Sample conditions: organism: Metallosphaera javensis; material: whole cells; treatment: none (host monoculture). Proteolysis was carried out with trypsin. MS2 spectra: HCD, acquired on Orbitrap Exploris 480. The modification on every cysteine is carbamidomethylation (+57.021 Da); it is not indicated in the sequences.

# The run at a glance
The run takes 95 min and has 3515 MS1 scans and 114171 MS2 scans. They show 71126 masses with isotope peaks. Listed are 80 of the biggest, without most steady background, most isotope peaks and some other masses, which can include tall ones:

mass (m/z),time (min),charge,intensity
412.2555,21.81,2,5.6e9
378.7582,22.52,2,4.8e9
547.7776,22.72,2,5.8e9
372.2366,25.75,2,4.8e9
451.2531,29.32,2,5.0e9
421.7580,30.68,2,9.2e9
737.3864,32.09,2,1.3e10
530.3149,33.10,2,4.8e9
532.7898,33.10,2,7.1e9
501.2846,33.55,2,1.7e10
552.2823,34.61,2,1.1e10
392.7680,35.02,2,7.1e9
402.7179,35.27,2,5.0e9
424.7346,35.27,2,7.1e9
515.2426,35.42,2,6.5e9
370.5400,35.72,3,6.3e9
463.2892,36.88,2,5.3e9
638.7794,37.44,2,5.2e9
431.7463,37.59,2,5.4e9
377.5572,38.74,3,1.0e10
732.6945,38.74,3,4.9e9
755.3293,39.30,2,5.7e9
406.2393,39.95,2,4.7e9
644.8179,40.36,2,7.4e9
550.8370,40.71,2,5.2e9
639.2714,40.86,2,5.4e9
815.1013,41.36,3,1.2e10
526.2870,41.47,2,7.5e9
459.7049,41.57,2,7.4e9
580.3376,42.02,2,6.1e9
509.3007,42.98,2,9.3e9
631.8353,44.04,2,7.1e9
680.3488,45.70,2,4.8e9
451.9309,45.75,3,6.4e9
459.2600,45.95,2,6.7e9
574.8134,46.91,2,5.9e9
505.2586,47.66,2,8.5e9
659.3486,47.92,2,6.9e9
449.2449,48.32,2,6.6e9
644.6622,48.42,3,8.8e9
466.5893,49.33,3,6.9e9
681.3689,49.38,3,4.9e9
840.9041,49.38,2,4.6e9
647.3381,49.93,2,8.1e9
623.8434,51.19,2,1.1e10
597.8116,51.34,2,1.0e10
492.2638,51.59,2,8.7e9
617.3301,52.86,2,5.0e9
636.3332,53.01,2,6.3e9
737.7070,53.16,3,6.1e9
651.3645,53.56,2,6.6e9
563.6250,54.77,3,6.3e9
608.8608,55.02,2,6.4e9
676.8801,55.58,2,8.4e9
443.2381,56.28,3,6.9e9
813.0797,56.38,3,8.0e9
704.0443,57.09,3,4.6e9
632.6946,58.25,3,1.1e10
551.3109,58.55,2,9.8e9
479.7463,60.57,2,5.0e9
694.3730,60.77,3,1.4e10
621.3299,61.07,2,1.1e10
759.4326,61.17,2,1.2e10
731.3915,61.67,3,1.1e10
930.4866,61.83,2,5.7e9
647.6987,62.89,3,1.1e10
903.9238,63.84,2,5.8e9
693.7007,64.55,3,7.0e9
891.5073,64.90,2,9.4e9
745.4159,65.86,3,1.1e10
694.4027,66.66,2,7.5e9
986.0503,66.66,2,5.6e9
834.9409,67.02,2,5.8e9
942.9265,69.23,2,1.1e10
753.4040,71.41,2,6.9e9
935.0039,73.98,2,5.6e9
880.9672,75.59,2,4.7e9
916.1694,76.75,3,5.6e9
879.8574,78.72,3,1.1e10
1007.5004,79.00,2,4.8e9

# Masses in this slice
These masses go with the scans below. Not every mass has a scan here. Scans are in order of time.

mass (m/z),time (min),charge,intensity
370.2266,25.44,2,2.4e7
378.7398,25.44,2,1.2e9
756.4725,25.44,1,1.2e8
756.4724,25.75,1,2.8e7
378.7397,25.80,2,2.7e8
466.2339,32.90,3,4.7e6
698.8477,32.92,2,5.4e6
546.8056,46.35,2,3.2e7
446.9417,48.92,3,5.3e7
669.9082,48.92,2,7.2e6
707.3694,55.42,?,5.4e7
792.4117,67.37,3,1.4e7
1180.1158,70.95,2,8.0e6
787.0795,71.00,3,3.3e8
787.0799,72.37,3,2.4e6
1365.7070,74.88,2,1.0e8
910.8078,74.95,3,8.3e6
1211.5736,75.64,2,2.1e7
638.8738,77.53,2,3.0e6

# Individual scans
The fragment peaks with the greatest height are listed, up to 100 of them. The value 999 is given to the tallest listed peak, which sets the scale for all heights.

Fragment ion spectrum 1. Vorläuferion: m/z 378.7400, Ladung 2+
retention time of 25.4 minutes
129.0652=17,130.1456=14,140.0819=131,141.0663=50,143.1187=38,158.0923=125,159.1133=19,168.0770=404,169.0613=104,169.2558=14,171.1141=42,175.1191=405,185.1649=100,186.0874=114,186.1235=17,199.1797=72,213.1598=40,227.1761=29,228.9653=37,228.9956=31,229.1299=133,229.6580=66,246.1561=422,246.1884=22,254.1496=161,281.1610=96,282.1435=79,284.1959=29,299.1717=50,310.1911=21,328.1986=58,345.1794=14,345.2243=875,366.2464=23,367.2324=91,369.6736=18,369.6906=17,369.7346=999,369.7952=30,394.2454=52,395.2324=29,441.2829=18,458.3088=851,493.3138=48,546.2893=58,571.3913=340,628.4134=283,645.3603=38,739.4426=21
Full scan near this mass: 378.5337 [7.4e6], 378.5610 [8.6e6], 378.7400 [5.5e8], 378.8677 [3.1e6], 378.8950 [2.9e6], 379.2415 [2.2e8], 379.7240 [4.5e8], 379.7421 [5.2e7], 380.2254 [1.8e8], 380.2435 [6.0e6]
Assigned peaks: 175.12 = y1 | 246.16 = y2 | 345.22 = y3 | 458.31 = y4 | 229.66 = y4++ | 571.39 = y5 | 628.41 = y6 | 186.09 = b2 | 299.17 = b3 | 229.13 = y2-NH3 | 328.20 = y3-NH3 | 441.28 = y4-NH3 | 168.08 = b2-H2O | 169.06 = b2-NH3 | 281.16 = b3-H2O | 282.14 = b3-NH3 | 394.25 = b4-H2O | 395.23 = b4-NH3 | 493.31 = b5-H2O | 158.09 = a2 | 369.73 = precursor-H2O++ | 143.12 = GI-CO internal | 171.11 = GI internal | 185.16 = IV-CO internal | 199.18 = II-CO internal | 213.16 = IV internal | 227.18 = II internal | 284.20 = GII internal
Rank 1: QGIIVAR
Confidence: 99%

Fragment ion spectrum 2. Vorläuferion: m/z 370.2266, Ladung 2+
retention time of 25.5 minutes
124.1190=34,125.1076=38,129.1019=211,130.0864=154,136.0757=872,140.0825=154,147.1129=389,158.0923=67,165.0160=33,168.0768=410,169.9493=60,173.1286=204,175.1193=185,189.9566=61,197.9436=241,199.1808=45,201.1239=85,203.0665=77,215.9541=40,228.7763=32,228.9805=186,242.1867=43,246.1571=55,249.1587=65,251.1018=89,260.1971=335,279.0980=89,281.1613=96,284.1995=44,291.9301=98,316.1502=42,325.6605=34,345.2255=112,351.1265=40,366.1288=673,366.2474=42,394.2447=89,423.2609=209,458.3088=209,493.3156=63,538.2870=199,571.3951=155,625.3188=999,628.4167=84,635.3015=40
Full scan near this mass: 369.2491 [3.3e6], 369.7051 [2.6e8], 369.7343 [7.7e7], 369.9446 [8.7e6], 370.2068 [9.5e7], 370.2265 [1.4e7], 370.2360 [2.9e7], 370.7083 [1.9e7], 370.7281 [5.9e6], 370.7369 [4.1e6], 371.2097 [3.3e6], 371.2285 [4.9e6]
Relative to scan 1, this peptide measures about 17.03 Da lighter. Recurring here: that scan's y1, y2, y3, y4, y5 and y6.
Assigned peaks: 175.12 = y1 | 246.16 = y2 | 345.23 = y3 | 458.31 = y4 | 571.40 = y5 | 628.42 = y6 | 158.09 = y1-NH3
Rank 1: [Gln->pyro-Glu]-QGIIVAR
Confidence: 90%

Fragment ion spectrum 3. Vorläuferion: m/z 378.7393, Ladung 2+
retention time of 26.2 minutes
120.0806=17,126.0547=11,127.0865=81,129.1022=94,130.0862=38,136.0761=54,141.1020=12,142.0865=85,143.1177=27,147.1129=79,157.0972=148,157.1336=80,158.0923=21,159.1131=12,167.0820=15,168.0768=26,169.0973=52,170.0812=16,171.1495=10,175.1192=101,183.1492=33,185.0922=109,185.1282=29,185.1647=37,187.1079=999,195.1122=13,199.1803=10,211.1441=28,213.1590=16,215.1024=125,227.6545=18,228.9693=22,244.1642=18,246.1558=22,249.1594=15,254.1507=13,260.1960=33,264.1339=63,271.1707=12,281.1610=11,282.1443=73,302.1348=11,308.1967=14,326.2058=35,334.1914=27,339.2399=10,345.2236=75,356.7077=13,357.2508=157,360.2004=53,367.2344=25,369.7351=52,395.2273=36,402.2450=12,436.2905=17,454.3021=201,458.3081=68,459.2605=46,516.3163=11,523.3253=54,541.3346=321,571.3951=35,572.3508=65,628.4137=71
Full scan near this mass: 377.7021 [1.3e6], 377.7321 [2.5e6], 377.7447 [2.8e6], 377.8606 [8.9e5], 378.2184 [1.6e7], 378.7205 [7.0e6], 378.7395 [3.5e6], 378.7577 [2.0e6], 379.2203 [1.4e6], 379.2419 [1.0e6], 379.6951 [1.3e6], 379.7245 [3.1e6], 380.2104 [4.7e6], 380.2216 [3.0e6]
Same precursor as scan 1. Recurring here: scan 1's y1, y2, y3, y4, y5 and y6.
Assigned peaks: 175.12 = y1 | 246.16 = y2 | 345.22 = y3 | 458.31 = y4 | 571.40 = y5 | 628.41 = y6 | 168.08 = b2-H2O | 281.16 = b3-H2O | 282.14 = b3-NH3 | 395.23 = b4-NH3 | 158.09 = a2 | 369.74 = precursor-H2O++
Rank 1: QGIIVAR
Confidence: 90%

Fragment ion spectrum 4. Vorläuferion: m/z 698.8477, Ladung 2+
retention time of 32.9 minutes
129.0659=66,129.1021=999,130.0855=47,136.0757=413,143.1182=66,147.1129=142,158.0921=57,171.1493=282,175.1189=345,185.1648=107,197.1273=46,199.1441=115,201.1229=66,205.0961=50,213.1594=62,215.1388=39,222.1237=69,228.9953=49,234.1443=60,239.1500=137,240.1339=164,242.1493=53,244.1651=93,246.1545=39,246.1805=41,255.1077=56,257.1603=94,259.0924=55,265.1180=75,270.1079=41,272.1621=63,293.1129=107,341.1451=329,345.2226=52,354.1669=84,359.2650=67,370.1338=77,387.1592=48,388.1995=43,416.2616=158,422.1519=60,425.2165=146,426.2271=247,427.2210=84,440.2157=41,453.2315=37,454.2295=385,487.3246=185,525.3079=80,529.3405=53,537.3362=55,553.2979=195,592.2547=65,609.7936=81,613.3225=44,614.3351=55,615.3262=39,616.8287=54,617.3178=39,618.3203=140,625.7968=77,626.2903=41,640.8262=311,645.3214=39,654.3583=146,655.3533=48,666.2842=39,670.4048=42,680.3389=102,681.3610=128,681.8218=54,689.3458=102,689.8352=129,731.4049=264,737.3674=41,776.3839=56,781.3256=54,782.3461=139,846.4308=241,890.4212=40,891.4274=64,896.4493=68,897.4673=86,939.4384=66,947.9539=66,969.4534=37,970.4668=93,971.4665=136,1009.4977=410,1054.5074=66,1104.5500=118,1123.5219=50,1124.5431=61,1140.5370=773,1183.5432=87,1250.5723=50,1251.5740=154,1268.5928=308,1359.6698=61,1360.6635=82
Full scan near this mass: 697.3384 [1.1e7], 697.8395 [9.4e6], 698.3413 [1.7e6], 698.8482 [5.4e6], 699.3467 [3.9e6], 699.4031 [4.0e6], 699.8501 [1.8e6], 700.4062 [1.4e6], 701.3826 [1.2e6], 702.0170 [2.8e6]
Assigned peaks: 175.12 = y1 | 416.26 = y3 | 618.32 = y5 | 731.40 = y6 | 846.43 = y7 | 1009.50 = y8 | 1140.54 = y9 | 1268.59 = y10 | 257.16 = b2 | 388.20 = b3 | 158.09 = y1-NH3 | 1250.57 = y10-H2O | 1251.57 = y10-NH3 | 625.80 = y10-H2O++ | 626.29 = y10-NH3++ | 239.15 = b2-H2O | 240.13 = b2-NH3 | 136.08 = imm Y
Rank 1: KQMYDLSDQIR
Confidence: 99%

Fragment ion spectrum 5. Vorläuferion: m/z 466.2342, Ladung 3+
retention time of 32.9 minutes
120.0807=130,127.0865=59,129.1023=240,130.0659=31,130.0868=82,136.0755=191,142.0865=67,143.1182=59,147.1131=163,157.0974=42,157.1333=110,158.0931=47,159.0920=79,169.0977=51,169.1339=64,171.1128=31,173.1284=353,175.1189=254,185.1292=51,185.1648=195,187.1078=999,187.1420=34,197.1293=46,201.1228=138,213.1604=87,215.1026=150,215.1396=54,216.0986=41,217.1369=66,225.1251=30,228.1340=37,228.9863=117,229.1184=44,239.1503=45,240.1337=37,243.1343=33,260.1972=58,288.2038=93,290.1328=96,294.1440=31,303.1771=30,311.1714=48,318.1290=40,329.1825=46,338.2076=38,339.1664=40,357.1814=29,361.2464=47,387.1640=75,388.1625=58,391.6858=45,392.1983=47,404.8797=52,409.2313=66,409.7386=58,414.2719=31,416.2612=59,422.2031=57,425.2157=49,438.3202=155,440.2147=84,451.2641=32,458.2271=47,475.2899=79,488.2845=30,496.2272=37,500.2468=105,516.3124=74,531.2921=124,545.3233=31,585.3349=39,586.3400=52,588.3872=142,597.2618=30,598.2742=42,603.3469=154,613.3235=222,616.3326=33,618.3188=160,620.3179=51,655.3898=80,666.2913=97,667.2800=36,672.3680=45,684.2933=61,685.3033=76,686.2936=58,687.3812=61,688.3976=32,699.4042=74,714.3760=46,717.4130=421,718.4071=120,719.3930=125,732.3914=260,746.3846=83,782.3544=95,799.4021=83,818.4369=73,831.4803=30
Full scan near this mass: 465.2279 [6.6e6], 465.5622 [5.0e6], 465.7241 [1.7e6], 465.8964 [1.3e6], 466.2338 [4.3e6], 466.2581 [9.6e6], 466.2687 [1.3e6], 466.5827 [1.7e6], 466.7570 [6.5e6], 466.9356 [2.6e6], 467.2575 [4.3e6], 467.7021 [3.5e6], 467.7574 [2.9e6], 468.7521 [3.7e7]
Same neutral mass as scan 4, at another charge and at about the same time. Shared peaks include scan 4's y1, y3 and y5.
Assigned peaks: 175.12 = y1 | 288.20 = y2 | 416.26 = y3 | 531.29 = y4 | 618.32 = y5 | 666.29 = b5 | 158.09 = y1-NH3 | 714.38 = y6-NH3 | 239.15 = b2-H2O | 240.13 = b2-NH3 | 120.08 = b2-H2O++ | 136.08 = imm Y
Rank 1: KQMYDLSDQIR
Confidence: 90%

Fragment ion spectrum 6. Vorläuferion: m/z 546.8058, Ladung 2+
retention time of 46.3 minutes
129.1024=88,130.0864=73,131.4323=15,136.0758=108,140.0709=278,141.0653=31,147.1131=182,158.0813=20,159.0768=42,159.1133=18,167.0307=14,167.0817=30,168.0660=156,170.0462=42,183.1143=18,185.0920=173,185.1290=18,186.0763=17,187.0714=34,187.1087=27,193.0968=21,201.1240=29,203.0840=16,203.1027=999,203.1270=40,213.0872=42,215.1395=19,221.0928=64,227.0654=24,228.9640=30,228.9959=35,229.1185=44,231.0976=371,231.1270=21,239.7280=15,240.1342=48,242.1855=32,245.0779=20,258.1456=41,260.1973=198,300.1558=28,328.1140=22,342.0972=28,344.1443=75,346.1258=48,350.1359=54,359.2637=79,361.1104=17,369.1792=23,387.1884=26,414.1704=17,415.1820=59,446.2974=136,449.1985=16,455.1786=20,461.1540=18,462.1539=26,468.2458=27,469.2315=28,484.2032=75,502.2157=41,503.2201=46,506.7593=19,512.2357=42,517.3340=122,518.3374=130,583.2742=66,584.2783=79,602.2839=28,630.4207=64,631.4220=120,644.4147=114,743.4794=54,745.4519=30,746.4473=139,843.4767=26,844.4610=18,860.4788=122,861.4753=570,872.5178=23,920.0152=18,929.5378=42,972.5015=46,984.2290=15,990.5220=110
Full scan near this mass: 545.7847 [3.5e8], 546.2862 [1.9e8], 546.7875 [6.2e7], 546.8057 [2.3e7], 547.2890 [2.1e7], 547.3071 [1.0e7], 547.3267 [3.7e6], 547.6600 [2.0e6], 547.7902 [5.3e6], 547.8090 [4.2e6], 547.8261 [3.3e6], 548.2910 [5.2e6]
Assigned peaks: 644.41 = y6 | 743.48 = y7 | 872.52 = y8 | 929.54 = y9 | 221.09 = b2 | 350.14 = b3 | 449.20 = b4 | 203.08 = b2-H2O | 193.10 = a2 | 136.08 = imm Y
Rank 1: YGEVVGLISR
Confidence: 90%
Apparently also in the isolation window: TEDDLASVLK/2 at m/z 545.78, with 147.11 = y1 | 231.10 = b2 | 260.20 = y2 | 346.13 = b3 | 359.26 = y3 | 446.30 = y4 | 461.15 = b4 | 517.33 = y5 | 630.42 = y6 | 745.45 = y7 | 860.48 = y8

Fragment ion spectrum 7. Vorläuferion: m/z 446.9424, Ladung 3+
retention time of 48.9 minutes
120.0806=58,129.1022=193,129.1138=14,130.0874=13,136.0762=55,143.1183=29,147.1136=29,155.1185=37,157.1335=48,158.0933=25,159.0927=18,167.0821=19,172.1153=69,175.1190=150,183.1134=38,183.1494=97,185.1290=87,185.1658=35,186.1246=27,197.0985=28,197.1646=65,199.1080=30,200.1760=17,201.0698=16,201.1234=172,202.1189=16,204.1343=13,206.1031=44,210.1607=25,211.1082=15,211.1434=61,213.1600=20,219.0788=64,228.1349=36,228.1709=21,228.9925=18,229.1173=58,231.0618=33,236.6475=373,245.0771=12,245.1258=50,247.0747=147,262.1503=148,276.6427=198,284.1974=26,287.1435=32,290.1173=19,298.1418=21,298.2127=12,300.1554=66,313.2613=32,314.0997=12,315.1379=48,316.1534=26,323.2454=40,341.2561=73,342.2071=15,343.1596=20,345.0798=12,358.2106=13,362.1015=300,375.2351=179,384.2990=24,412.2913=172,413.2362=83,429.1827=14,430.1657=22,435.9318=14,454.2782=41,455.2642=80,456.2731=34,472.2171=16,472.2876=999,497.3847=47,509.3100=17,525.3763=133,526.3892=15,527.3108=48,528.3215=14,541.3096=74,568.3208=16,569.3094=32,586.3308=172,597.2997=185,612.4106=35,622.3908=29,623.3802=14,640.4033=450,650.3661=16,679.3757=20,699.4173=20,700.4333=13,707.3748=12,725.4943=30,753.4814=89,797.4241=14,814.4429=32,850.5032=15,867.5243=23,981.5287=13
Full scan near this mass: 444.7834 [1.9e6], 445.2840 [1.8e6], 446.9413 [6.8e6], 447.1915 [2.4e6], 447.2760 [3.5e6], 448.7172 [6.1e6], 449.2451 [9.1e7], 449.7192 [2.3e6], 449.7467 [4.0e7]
Assigned peaks: 175.12 = y1 | 262.15 = y2 | 375.24 = y3 | 472.29 = y4 | 236.65 = y4++ | 586.33 = y5 | 699.42 = y6 | 814.44 = y7 | 228.17 = b2 | 341.26 = b3 | 412.29 = b4 | 525.38 = b5 | 640.40 = b6 | 753.48 = b7 | 867.52 = b8 | 158.09 = y1-NH3 | 245.13 = y2-NH3 | 358.21 = y3-NH3 | 454.28 = y4-H2O | 455.26 = y4-NH3 | 228.13 = y4-NH3++ | 568.32 = y5-H2O | 569.31 = y5-NH3 | 981.53 = y9-NH3 | 210.16 = b2-H2O | 211.14 = b2-NH3 | 323.25 = b3-H2O | 622.39 = b6-H2O | 623.38 = b6-NH3 | 850.50 = b8-NH3 | 200.18 = a2 | 313.26 = a3 | 384.30 = a4 | 497.38 = a5 | 612.41 = a6 | 725.49 = a7 | 157.13 = IA-CO internal | 183.11 = LS-H2O internal | 185.13 = IA internal | 185.17 = VI-CO internal | 201.12 = LS internal | 213.16 = VI internal | 229.12 = ID internal | 284.20 = VIA internal | 298.21 = IAI internal | 300.16 = AID internal | 343.16 = DLN internal | 413.24 = IAID internal | 129.11 = imm R
Rank 1: KVIAIDLNPLSR
Confidence: 70%
Other contenders: KVIAIDINPLSR, 25%
The sequence fits with Ile and with Leu.

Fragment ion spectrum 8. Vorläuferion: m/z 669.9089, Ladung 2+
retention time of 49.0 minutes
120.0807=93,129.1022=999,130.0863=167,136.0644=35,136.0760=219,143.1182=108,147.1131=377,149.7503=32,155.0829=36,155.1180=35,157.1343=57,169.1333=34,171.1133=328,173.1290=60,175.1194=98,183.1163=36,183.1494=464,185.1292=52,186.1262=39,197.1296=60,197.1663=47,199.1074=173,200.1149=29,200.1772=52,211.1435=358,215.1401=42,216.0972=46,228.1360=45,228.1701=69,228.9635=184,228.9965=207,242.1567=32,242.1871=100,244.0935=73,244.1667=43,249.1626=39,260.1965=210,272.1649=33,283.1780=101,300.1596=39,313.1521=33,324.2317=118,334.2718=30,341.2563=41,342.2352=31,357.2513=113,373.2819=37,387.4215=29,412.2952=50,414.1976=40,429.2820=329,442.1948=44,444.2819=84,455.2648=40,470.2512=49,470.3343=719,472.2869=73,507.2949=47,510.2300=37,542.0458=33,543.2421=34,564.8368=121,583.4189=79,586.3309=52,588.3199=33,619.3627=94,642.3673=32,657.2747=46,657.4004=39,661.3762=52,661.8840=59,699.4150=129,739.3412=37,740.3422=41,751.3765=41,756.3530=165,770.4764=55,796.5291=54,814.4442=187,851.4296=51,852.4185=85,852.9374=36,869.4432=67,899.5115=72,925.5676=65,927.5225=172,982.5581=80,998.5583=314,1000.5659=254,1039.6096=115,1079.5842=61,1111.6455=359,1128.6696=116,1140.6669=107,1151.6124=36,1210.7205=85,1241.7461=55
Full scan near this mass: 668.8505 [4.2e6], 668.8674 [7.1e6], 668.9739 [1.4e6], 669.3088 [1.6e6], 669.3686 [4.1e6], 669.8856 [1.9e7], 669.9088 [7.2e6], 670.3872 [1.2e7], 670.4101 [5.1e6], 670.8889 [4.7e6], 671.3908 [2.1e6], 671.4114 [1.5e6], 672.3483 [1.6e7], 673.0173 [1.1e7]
Assigned peaks: 175.12 = y1 | 472.29 = y4 | 586.33 = y5 | 699.42 = y6 | 814.44 = y7 | 927.52 = y8 | 998.56 = y9 | 1111.65 = y10 | 1210.72 = y11 | 228.17 = b2 | 341.26 = b3 | 412.30 = b4 | 455.26 = y4-NH3 | 211.14 = b2-NH3 | 324.23 = b3-NH3 | 200.18 = a2
Rank 1: KVIAIDLNPLSR
Confidence: 70%
Other contenders: KVIAIDINPLSR, 25%
The sequence fits with Ile and with Leu.

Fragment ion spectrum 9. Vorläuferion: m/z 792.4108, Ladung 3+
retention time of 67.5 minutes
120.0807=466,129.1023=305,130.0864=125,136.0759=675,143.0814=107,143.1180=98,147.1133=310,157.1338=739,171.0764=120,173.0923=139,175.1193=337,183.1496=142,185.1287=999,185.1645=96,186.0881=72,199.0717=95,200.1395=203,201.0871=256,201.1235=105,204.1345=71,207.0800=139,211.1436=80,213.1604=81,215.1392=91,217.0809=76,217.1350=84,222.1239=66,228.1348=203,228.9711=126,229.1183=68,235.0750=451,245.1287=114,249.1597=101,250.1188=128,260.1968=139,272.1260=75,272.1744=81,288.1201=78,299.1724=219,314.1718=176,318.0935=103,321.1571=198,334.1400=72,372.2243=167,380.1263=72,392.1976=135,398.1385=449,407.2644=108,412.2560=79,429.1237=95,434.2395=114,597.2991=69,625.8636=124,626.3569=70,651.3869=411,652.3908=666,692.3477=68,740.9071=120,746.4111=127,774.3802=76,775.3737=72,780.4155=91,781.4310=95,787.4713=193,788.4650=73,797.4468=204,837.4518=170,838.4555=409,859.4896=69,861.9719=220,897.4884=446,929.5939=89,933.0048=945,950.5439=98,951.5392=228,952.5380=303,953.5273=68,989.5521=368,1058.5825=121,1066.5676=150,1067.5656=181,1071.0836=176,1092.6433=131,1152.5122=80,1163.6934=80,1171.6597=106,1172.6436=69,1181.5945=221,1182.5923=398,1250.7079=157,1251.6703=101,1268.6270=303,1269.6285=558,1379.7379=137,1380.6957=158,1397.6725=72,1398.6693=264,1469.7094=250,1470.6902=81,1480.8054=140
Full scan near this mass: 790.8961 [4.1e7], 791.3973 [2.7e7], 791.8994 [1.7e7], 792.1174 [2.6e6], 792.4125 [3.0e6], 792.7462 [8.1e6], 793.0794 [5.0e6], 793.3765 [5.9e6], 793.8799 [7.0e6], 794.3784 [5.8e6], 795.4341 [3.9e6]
Assigned peaks: 175.12 = y1 | 787.47 = y7 | 1092.64 = y9 | 1163.69 = y10 | 1250.71 = y11 | 625.86 = y11++ | 1480.81 = y13 | 740.91 = y13++ | 797.45 = y14++ | 861.97 = y15++ | 897.49 = y16++ | 933.00 = y17++ | 989.55 = y18++ | 1071.08 = y19++ | 235.08 = b2 | 398.14 = b3 | 171.08 = b2-CH4SO | 334.14 = b3-CH4SO | 380.13 = b3-H2O | 207.08 = a2 | 272.13 = AAE internal | 288.12 = ESA internal | 314.17 = AEL internal | 434.24 = AYK[Methyl]G internal | 136.08 = imm Y
Rank 1: M[Oxidation]SYIAAELTESAYK[Methyl]GSIEILR
Confidence: 90%

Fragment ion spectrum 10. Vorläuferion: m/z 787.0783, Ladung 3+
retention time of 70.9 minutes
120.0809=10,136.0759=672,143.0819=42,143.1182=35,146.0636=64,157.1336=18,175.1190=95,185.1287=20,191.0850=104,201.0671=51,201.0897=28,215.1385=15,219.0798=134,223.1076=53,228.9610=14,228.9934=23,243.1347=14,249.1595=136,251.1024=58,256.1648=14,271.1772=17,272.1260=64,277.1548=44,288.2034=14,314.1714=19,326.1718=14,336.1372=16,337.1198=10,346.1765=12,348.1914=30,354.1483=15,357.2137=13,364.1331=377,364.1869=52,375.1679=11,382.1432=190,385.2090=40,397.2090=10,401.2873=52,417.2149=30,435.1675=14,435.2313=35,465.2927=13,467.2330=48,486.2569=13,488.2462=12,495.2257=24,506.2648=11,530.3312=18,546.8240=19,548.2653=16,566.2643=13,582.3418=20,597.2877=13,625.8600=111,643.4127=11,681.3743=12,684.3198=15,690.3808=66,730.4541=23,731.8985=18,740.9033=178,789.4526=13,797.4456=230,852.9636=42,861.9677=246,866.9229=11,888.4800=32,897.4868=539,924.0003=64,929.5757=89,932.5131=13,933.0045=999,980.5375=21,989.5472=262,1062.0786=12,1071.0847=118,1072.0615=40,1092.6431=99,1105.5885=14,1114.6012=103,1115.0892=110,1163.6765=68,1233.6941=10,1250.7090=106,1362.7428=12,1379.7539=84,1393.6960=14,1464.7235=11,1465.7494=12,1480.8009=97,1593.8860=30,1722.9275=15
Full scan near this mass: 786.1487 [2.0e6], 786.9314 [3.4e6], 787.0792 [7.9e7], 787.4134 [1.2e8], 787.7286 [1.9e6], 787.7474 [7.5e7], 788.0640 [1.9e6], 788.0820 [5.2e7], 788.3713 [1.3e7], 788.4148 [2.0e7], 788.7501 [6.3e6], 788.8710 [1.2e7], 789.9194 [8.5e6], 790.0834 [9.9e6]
Relative to scan 9, this peptide measures about 16.00 Da lighter. The peaks in common include that scan's y13, y13++, y14++, y15++, y16++, y17++, y18++ and y19++. Shifted by that mass: scan 9's b2 to 219.08, b3 to 382.14.
Assigned peaks: 175.12 = y1 | 288.20 = y2 | 401.29 = y3 | 530.33 = y4 | 643.41 = y5 | 929.58 = y8 | 465.29 = y8++ | 1092.64 = y9 | 546.82 = y9++ | 1163.68 = y10 | 582.34 = y10++ | 1250.71 = y11 | 625.86 = y11++ | 1379.75 = y12 | 690.38 = y12++ | 1480.80 = y13 | 740.90 = y13++ | 1593.89 = y14 | 797.45 = y14++ | 1722.93 = y15 | 861.97 = y15++ | 897.49 = y16++ | 933.00 = y17++ | 989.55 = y18++ | 1071.08 = y19++ | 1114.60 = y20++ | 219.08 = b2 | 382.14 = b3 | 495.23 = b4 | 566.26 = b5 | 271.18 = y2-NH3 | 357.21 = y6-NH3++ | 1233.69 = y11-NH3 | 681.37 = y12-H2O++ | 731.90 = y13-H2O++ | 852.96 = y15-H2O++ | 888.48 = y16-H2O++ | 924.00 = y17-H2O++ | 980.54 = y18-H2O++ | 1062.08 = y19-H2O++ | 1105.59 = y20-H2O++ | 201.07 = b2-H2O | 364.13 = b3-H2O | 191.09 = a2 | 354.15 = a3 | 467.23 = a4 | 143.08 = AA internal | 157.13 = IA-CO internal | 185.13 = IA internal | 215.14 = LT internal | 223.11 = SY-CO internal | 243.13 = EL internal | 249.16 = YI-CO internal | 251.10 = SY internal | 256.16 = IAA internal | 272.13 = AAE internal | 277.15 = YI internal | 314.17 = AEL internal | 346.18 = SYI-H2O internal | 348.19 = YIA internal | 364.19 = SYI internal | 385.21 = IAAE internal | 136.08 = imm Y
Rank 1: MSYIAAELTESAYK[Methyl]GSIEILR
Confidence: 85%

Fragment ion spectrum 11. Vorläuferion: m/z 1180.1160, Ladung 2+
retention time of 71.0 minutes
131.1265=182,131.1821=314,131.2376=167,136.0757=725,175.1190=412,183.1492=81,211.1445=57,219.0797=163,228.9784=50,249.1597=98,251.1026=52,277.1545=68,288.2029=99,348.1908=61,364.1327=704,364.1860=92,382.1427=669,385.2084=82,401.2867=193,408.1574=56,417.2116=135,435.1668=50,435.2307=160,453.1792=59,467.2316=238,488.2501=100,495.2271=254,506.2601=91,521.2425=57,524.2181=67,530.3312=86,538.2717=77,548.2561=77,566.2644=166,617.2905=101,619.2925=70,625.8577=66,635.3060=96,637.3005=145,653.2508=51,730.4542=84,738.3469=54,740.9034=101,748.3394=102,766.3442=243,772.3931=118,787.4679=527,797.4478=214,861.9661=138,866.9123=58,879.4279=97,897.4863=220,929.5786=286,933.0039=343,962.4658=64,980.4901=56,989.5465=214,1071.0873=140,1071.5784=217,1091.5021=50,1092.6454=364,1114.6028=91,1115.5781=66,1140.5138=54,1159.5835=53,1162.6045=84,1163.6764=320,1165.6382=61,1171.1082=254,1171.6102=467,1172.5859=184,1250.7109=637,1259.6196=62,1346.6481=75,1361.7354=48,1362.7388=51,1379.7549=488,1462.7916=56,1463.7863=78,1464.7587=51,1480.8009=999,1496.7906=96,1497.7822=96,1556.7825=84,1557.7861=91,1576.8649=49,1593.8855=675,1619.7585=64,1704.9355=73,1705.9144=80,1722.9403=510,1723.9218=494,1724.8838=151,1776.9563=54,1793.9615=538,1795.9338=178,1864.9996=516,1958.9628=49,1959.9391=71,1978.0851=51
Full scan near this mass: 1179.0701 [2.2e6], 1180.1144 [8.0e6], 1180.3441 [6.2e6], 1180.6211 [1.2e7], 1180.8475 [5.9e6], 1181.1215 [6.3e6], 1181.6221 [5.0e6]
The same neutral mass as scan 10, in a different charge state and at about the same time. Recurring here: scan 10's y14++, y15, y15++, y16++, y17++, y18++, y19++ and y20++.
Assigned peaks: 175.12 = y1 | 288.20 = y2 | 401.29 = y3 | 530.33 = y4 | 787.47 = y7 | 929.58 = y8 | 1092.65 = y9 | 1163.68 = y10 | 1250.71 = y11 | 625.86 = y11++ | 1379.75 = y12 | 1480.80 = y13 | 740.90 = y13++ | 1593.89 = y14 | 797.45 = y14++ | 1722.94 = y15 | 861.97 = y15++ | 1793.96 = y16 | 897.49 = y16++ | 1865.00 = y17 | 933.00 = y17++ | 1978.09 = y18 | 989.55 = y18++ | 1071.09 = y19++ | 1114.60 = y20++ | 219.08 = b2 | 382.14 = b3 | 495.23 = b4 | 566.26 = b5 | 637.30 = b6 | 766.34 = b7 | 879.43 = b8 | 1361.74 = y12-H2O | 1362.74 = y12-NH3 | 1462.79 = y13-H2O | 1463.79 = y13-NH3 | 1576.86 = y14-NH3 | 1705.91 = y15-NH3 | 364.13 = b3-H2O | 548.26 = b5-H2O | 619.29 = b6-H2O | 748.34 = b7-H2O | 962.47 = b9-H2O | 1091.50 = b10-H2O | 467.23 = a4 | 538.27 = a5 | 738.35 = a7 | 1171.11 = precursor-H2O++ | 1171.61 = precursor-NH3++ | 249.16 = YI-CO internal | 251.10 = SY internal | 277.15 = YI internal | 348.19 = YIA internal | 364.19 = SYI internal | 385.21 = IAAE internal | 136.08 = imm Y
Rank 1: MSYIAAELTESAYK[Methyl]GSIEILR
Confidence: 90%

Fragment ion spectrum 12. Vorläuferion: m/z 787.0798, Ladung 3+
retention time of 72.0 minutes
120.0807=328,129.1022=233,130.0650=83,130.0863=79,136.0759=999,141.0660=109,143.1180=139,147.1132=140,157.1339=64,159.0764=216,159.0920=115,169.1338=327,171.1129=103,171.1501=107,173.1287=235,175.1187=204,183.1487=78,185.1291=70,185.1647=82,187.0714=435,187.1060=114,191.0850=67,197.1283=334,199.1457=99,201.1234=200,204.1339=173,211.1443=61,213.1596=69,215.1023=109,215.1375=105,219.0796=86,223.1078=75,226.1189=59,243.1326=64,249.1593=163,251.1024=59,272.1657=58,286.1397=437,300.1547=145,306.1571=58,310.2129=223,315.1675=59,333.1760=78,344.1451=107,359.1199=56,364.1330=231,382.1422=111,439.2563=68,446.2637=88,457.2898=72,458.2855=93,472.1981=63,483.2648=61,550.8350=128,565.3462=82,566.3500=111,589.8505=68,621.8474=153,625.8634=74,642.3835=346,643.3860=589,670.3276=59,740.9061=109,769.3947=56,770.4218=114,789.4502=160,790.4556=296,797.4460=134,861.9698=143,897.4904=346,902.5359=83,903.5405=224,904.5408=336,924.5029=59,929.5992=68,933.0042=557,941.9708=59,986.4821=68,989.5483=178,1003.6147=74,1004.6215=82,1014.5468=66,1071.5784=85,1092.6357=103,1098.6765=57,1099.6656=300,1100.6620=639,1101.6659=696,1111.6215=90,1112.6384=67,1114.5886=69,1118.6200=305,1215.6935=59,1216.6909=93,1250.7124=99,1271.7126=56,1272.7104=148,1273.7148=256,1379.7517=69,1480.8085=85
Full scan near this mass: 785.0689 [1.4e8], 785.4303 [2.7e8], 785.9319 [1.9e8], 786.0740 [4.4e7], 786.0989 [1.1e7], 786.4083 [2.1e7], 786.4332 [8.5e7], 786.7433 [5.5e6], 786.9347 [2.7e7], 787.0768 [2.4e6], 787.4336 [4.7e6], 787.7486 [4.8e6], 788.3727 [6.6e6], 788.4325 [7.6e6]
The same neutral mass as scan 11, at another charge. Shared peaks include that scan's y13, y13++, y14++, y15++, y16++, y17++, y18++ and y20++.
Assigned peaks: 175.12 = y1 | 1092.64 = y9 | 1250.71 = y11 | 625.86 = y11++ | 1379.75 = y12 | 1480.81 = y13 | 740.91 = y13++ | 797.45 = y14++ | 861.97 = y15++ | 897.49 = y16++ | 933.00 = y17++ | 989.55 = y18++ | 1114.59 = y20++ | 219.08 = b2 | 382.14 = b3 | 924.50 = y17-NH3++ | 364.13 = b3-H2O | 191.09 = a2 | 136.08 = imm Y
Rank 1: MSYIAAELTESAYK[Methyl]GSIEILR
Confidence: 55%
Other contenders: MSYIAAELTESAYKGSIE[Methyl]ILR, 20%
Too few site-determining ions to place the modification firmly.

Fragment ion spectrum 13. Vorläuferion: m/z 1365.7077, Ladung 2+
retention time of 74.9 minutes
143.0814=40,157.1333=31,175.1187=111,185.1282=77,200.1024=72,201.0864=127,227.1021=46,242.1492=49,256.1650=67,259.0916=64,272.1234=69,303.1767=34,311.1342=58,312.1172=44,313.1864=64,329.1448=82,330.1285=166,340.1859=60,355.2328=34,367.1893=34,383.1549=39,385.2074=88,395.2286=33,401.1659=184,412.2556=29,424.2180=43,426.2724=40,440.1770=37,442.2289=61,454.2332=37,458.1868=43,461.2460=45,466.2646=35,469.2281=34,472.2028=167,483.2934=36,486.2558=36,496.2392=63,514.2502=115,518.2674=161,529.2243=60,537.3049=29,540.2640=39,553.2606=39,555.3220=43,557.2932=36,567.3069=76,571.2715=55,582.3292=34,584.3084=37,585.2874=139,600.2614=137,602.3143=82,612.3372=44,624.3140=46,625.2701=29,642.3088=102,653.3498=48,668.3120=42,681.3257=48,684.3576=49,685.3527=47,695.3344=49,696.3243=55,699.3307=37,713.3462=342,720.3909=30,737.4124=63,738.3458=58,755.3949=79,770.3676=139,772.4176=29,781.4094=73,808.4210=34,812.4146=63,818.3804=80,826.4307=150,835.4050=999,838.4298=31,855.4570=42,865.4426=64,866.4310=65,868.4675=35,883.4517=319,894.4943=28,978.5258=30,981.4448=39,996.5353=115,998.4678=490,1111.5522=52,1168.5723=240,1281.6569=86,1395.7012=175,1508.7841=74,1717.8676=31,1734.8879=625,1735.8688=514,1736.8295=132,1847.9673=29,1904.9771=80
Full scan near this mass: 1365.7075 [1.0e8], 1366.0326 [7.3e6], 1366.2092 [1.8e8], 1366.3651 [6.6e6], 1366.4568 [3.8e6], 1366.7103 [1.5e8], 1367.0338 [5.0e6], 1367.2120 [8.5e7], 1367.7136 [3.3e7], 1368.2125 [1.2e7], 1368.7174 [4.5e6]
Assigned peaks: 175.12 = y1 | 303.18 = y2 | 461.25 = y4 | 518.27 = y5 | 681.33 = y6 | 738.35 = y7 | 835.41 = y8 | 998.47 = y9 | 1111.55 = y10 | 1168.57 = y11 | 1281.66 = y12 | 1395.70 = y13 | 1508.78 = y14 | 1734.89 = y16 | 1847.97 = y17 | 1904.98 = y18 | 185.13 = b2 | 256.17 = b3 | 385.21 = b4 | 514.25 = b5 | 585.29 = b6 | 713.35 = b7 | 826.43 = b8 | 883.45 = b9 | 996.54 = b10 | 818.38 = y8-NH3 | 981.44 = y9-NH3 | 1717.87 = y16-NH3 | 496.24 = b5-H2O | 695.33 = b7-H2O | 696.32 = b7-NH3 | 808.42 = b8-H2O | 865.44 = b9-H2O | 866.43 = b9-NH3 | 978.53 = b10-H2O | 157.13 = a2 | 486.26 = a5 | 557.29 = a6 | 685.35 = a7 | 855.46 = a9 | 143.08 = AA internal | 200.10 = AQ internal | 201.09 = AE internal | 227.10 = PE internal | 242.15 = QL internal | 259.09 = EE internal | 272.12 = AAE internal | 311.13 = EAQ-H2O internal | 312.12 = AEE-H2O internal | 313.19 = AQL internal | 329.14 = EAQ internal | 330.13 = AEE internal | 340.19 = LPE internal | 401.17 = AAEE internal | 412.26 = QLGL internal | 442.23 = EAQL internal | 458.19 = EEAQ internal
Rank 1: IAAEEAQLGLPEINLGIYPGYGGTQR
Confidence: 99%

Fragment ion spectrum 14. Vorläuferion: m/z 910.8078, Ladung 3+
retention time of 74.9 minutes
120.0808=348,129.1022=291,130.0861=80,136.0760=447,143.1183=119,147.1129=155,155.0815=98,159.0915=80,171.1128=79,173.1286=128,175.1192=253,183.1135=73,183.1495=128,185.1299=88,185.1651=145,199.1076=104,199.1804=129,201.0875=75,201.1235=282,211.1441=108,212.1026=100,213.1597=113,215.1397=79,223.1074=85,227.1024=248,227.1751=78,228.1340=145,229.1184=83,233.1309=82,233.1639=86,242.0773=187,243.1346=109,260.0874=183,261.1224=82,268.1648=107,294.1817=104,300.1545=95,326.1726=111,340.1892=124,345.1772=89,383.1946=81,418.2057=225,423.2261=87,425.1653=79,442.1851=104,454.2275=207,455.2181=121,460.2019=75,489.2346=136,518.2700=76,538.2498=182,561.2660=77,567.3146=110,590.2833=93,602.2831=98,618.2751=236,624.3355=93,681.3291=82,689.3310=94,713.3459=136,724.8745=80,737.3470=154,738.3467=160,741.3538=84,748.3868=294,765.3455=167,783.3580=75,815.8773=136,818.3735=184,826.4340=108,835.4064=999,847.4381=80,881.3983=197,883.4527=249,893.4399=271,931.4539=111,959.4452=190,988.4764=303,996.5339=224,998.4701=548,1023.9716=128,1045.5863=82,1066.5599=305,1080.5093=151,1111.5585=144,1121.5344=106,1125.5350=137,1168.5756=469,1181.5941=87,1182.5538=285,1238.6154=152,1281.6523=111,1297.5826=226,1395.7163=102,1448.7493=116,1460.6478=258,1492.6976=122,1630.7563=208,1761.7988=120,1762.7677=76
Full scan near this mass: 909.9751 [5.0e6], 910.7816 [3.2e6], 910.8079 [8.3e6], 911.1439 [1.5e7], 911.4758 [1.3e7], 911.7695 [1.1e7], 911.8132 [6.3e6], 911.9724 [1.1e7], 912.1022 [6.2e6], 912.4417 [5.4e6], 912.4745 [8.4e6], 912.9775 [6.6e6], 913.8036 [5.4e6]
The same neutral mass as scan 13, in a different charge state and at about the same time. Shared peaks include that scan's y6, y7, y8, y9, y10, y11, y12 and y13.
Assigned peaks: 175.12 = y1 | 518.27 = y5 | 681.33 = y6 | 738.35 = y7 | 835.41 = y8 | 418.21 = y8++ | 998.47 = y9 | 1111.56 = y10 | 1168.58 = y11 | 1281.65 = y12 | 1395.72 = y13 | 185.13 = b2 | 713.35 = b7 | 826.43 = b8 | 883.45 = b9 | 996.53 = b10 | 818.37 = y8-NH3 | 268.16 = GLP internal | 340.19 = LPE internal | 454.23 = PEIN internal | 567.31 = PEINL internal | 624.34 = PEINLG internal | 136.08 = imm Y
Rank 1: IAAEEAQLGLPEINLGIYPGYGGTQR
Confidence: 99%

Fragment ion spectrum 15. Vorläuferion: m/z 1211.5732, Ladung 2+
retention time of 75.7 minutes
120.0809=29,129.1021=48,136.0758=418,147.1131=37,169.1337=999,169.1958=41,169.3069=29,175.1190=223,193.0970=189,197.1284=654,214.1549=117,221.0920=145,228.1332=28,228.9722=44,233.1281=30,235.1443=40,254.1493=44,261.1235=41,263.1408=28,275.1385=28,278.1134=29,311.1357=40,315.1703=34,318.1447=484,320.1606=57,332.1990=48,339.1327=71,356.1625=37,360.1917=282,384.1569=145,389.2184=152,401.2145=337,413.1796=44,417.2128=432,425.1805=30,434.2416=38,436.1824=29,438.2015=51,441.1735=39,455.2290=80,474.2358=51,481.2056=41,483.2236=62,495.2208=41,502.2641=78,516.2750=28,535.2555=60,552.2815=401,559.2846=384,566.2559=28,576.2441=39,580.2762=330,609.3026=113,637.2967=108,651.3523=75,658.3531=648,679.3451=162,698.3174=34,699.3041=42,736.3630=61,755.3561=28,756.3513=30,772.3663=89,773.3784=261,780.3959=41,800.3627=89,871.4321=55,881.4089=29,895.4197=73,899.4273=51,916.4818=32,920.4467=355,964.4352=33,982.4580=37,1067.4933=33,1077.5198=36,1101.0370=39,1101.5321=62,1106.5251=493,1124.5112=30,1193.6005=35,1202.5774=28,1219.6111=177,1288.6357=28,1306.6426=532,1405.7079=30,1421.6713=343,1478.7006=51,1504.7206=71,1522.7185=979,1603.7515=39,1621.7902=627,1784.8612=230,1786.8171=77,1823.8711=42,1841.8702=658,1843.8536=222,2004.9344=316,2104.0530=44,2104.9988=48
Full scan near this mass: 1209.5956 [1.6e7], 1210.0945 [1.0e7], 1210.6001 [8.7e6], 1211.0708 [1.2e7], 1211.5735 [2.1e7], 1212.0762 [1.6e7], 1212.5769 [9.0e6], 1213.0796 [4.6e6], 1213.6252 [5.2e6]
Assigned peaks: 175.12 = y1 | 401.21 = y3 | 502.26 = y4 | 559.28 = y5 | 658.35 = y6 | 773.38 = y7 | 920.45 = y8 | 1106.53 = y9 | 1219.61 = y10 | 1306.64 = y11 | 1421.67 = y12 | 1522.72 = y13 | 1621.79 = y14 | 1784.86 = y15 | 1841.87 = y16 | 2004.93 = y17 | 1101.04 = y19++ | 221.09 = b2 | 318.14 = b3 | 417.21 = b4 | 580.28 = b5 | 637.30 = b6 | 800.36 = b7 | 899.43 = b8 | 756.35 = y7-NH3 | 1288.64 = y11-H2O | 1504.72 = y13-H2O | 1823.87 = y16-H2O | 982.46 = b9-H2O | 193.10 = a2 | 389.22 = a4 | 552.28 = a5 | 609.30 = a6 | 772.37 = a7 | 871.43 = a8 | 169.13 = PV-CO internal | 197.13 = PV internal | 233.13 = YP-CO internal | 235.14 = VY-CO internal | 261.12 = YP internal | 263.14 = VY internal | 320.16 = VYG internal | 360.19 = YPV internal | 384.16 = YGY internal | 483.22 = VYGY internal | 679.35 = PVYGYV internal | 120.08 = imm F | 136.08 = imm Y | 1101.53 = y19++ isotope
Rank 1: GYPVYGYVTDSLWFDVGTPER as its M+1 isotope
Confidence: 99%

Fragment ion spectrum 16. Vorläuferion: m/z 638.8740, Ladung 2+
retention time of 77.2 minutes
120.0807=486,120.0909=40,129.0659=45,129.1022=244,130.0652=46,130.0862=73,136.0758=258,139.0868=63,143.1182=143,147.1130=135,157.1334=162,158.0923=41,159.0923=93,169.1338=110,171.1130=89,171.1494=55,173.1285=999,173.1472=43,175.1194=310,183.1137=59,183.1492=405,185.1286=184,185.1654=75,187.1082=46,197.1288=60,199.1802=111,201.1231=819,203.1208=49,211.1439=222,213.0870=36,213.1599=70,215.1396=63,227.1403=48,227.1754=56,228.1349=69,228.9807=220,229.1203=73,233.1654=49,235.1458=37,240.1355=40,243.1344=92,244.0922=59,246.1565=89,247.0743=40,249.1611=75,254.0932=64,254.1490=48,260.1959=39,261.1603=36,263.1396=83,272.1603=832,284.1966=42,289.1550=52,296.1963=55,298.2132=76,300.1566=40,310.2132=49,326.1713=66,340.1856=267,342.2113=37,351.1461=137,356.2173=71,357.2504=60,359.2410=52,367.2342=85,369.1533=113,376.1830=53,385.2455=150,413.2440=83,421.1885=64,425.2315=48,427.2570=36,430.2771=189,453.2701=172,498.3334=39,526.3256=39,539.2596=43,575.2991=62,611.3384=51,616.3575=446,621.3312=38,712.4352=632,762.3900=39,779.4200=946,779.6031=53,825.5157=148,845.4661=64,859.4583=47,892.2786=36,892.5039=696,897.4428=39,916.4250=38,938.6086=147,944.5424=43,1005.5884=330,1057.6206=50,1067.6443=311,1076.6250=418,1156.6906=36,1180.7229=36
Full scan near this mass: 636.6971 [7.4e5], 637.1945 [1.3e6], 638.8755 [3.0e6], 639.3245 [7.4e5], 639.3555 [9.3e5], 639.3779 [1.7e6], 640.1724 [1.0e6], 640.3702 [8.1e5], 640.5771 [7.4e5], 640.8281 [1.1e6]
Assigned peaks: 175.12 = y1 | 246.16 = y2 | 359.24 = y3 | 430.28 = y4 | 616.36 = y5 | 779.42 = y6 | 892.50 = y7 | 1005.59 = y8 | 1076.63 = y9 | 201.12 = b2 | 272.16 = b3 | 385.25 = b4 | 498.33 = b5 | 158.09 = y1-NH3 | 342.21 = y3-NH3 | 762.39 = y6-NH3 | 183.11 = b2-H2O | 254.15 = b3-H2O | 367.23 = b4-H2O | 173.13 = a2 | 357.25 = a4 | 157.13 = LA-CO internal | 185.13 = LA internal | 199.18 = LL-CO internal | 227.18 = LL internal | 298.21 = LAL internal | 421.19 = YWA internal | 136.08 = imm Y | 159.09 = imm W
Rank 1: SLALLYWALAR
Confidence: 99%

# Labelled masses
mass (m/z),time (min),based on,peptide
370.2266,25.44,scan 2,[Gln->pyro-Glu]-QGIIVAR
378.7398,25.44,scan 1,QGIIVAR
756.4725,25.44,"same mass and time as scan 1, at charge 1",QGIIVAR
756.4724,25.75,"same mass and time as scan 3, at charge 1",QGIIVAR
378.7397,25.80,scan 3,QGIIVAR
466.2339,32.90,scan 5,KQMYDLSDQIR
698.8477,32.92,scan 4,KQMYDLSDQIR
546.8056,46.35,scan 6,YGEVVGLISR
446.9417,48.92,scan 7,KVIAIDLNPLSR (I or L uncertain)
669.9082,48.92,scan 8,KVIAIDLNPLSR (I or L uncertain)
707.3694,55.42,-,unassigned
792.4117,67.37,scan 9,M[Oxidation]SYIAAELTESAYK[Methyl]GSIEILR
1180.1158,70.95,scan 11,MSYIAAELTESAYK[Methyl]GSIEILR
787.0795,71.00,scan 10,MSYIAAELTESAYK[Methyl]GSIEILR
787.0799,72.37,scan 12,MSYIAAELTESAYK[Methyl]GSIEILR (uncertain)
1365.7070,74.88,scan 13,IAAEEAQLGLPEINLGIYPGYGGTQR
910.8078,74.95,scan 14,IAAEEAQLGLPEINLGIYPGYGGTQR
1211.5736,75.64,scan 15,GYPVYGYVTDSLWFDVGTPER as its M+1 isotope
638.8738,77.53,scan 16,SLALLYWALAR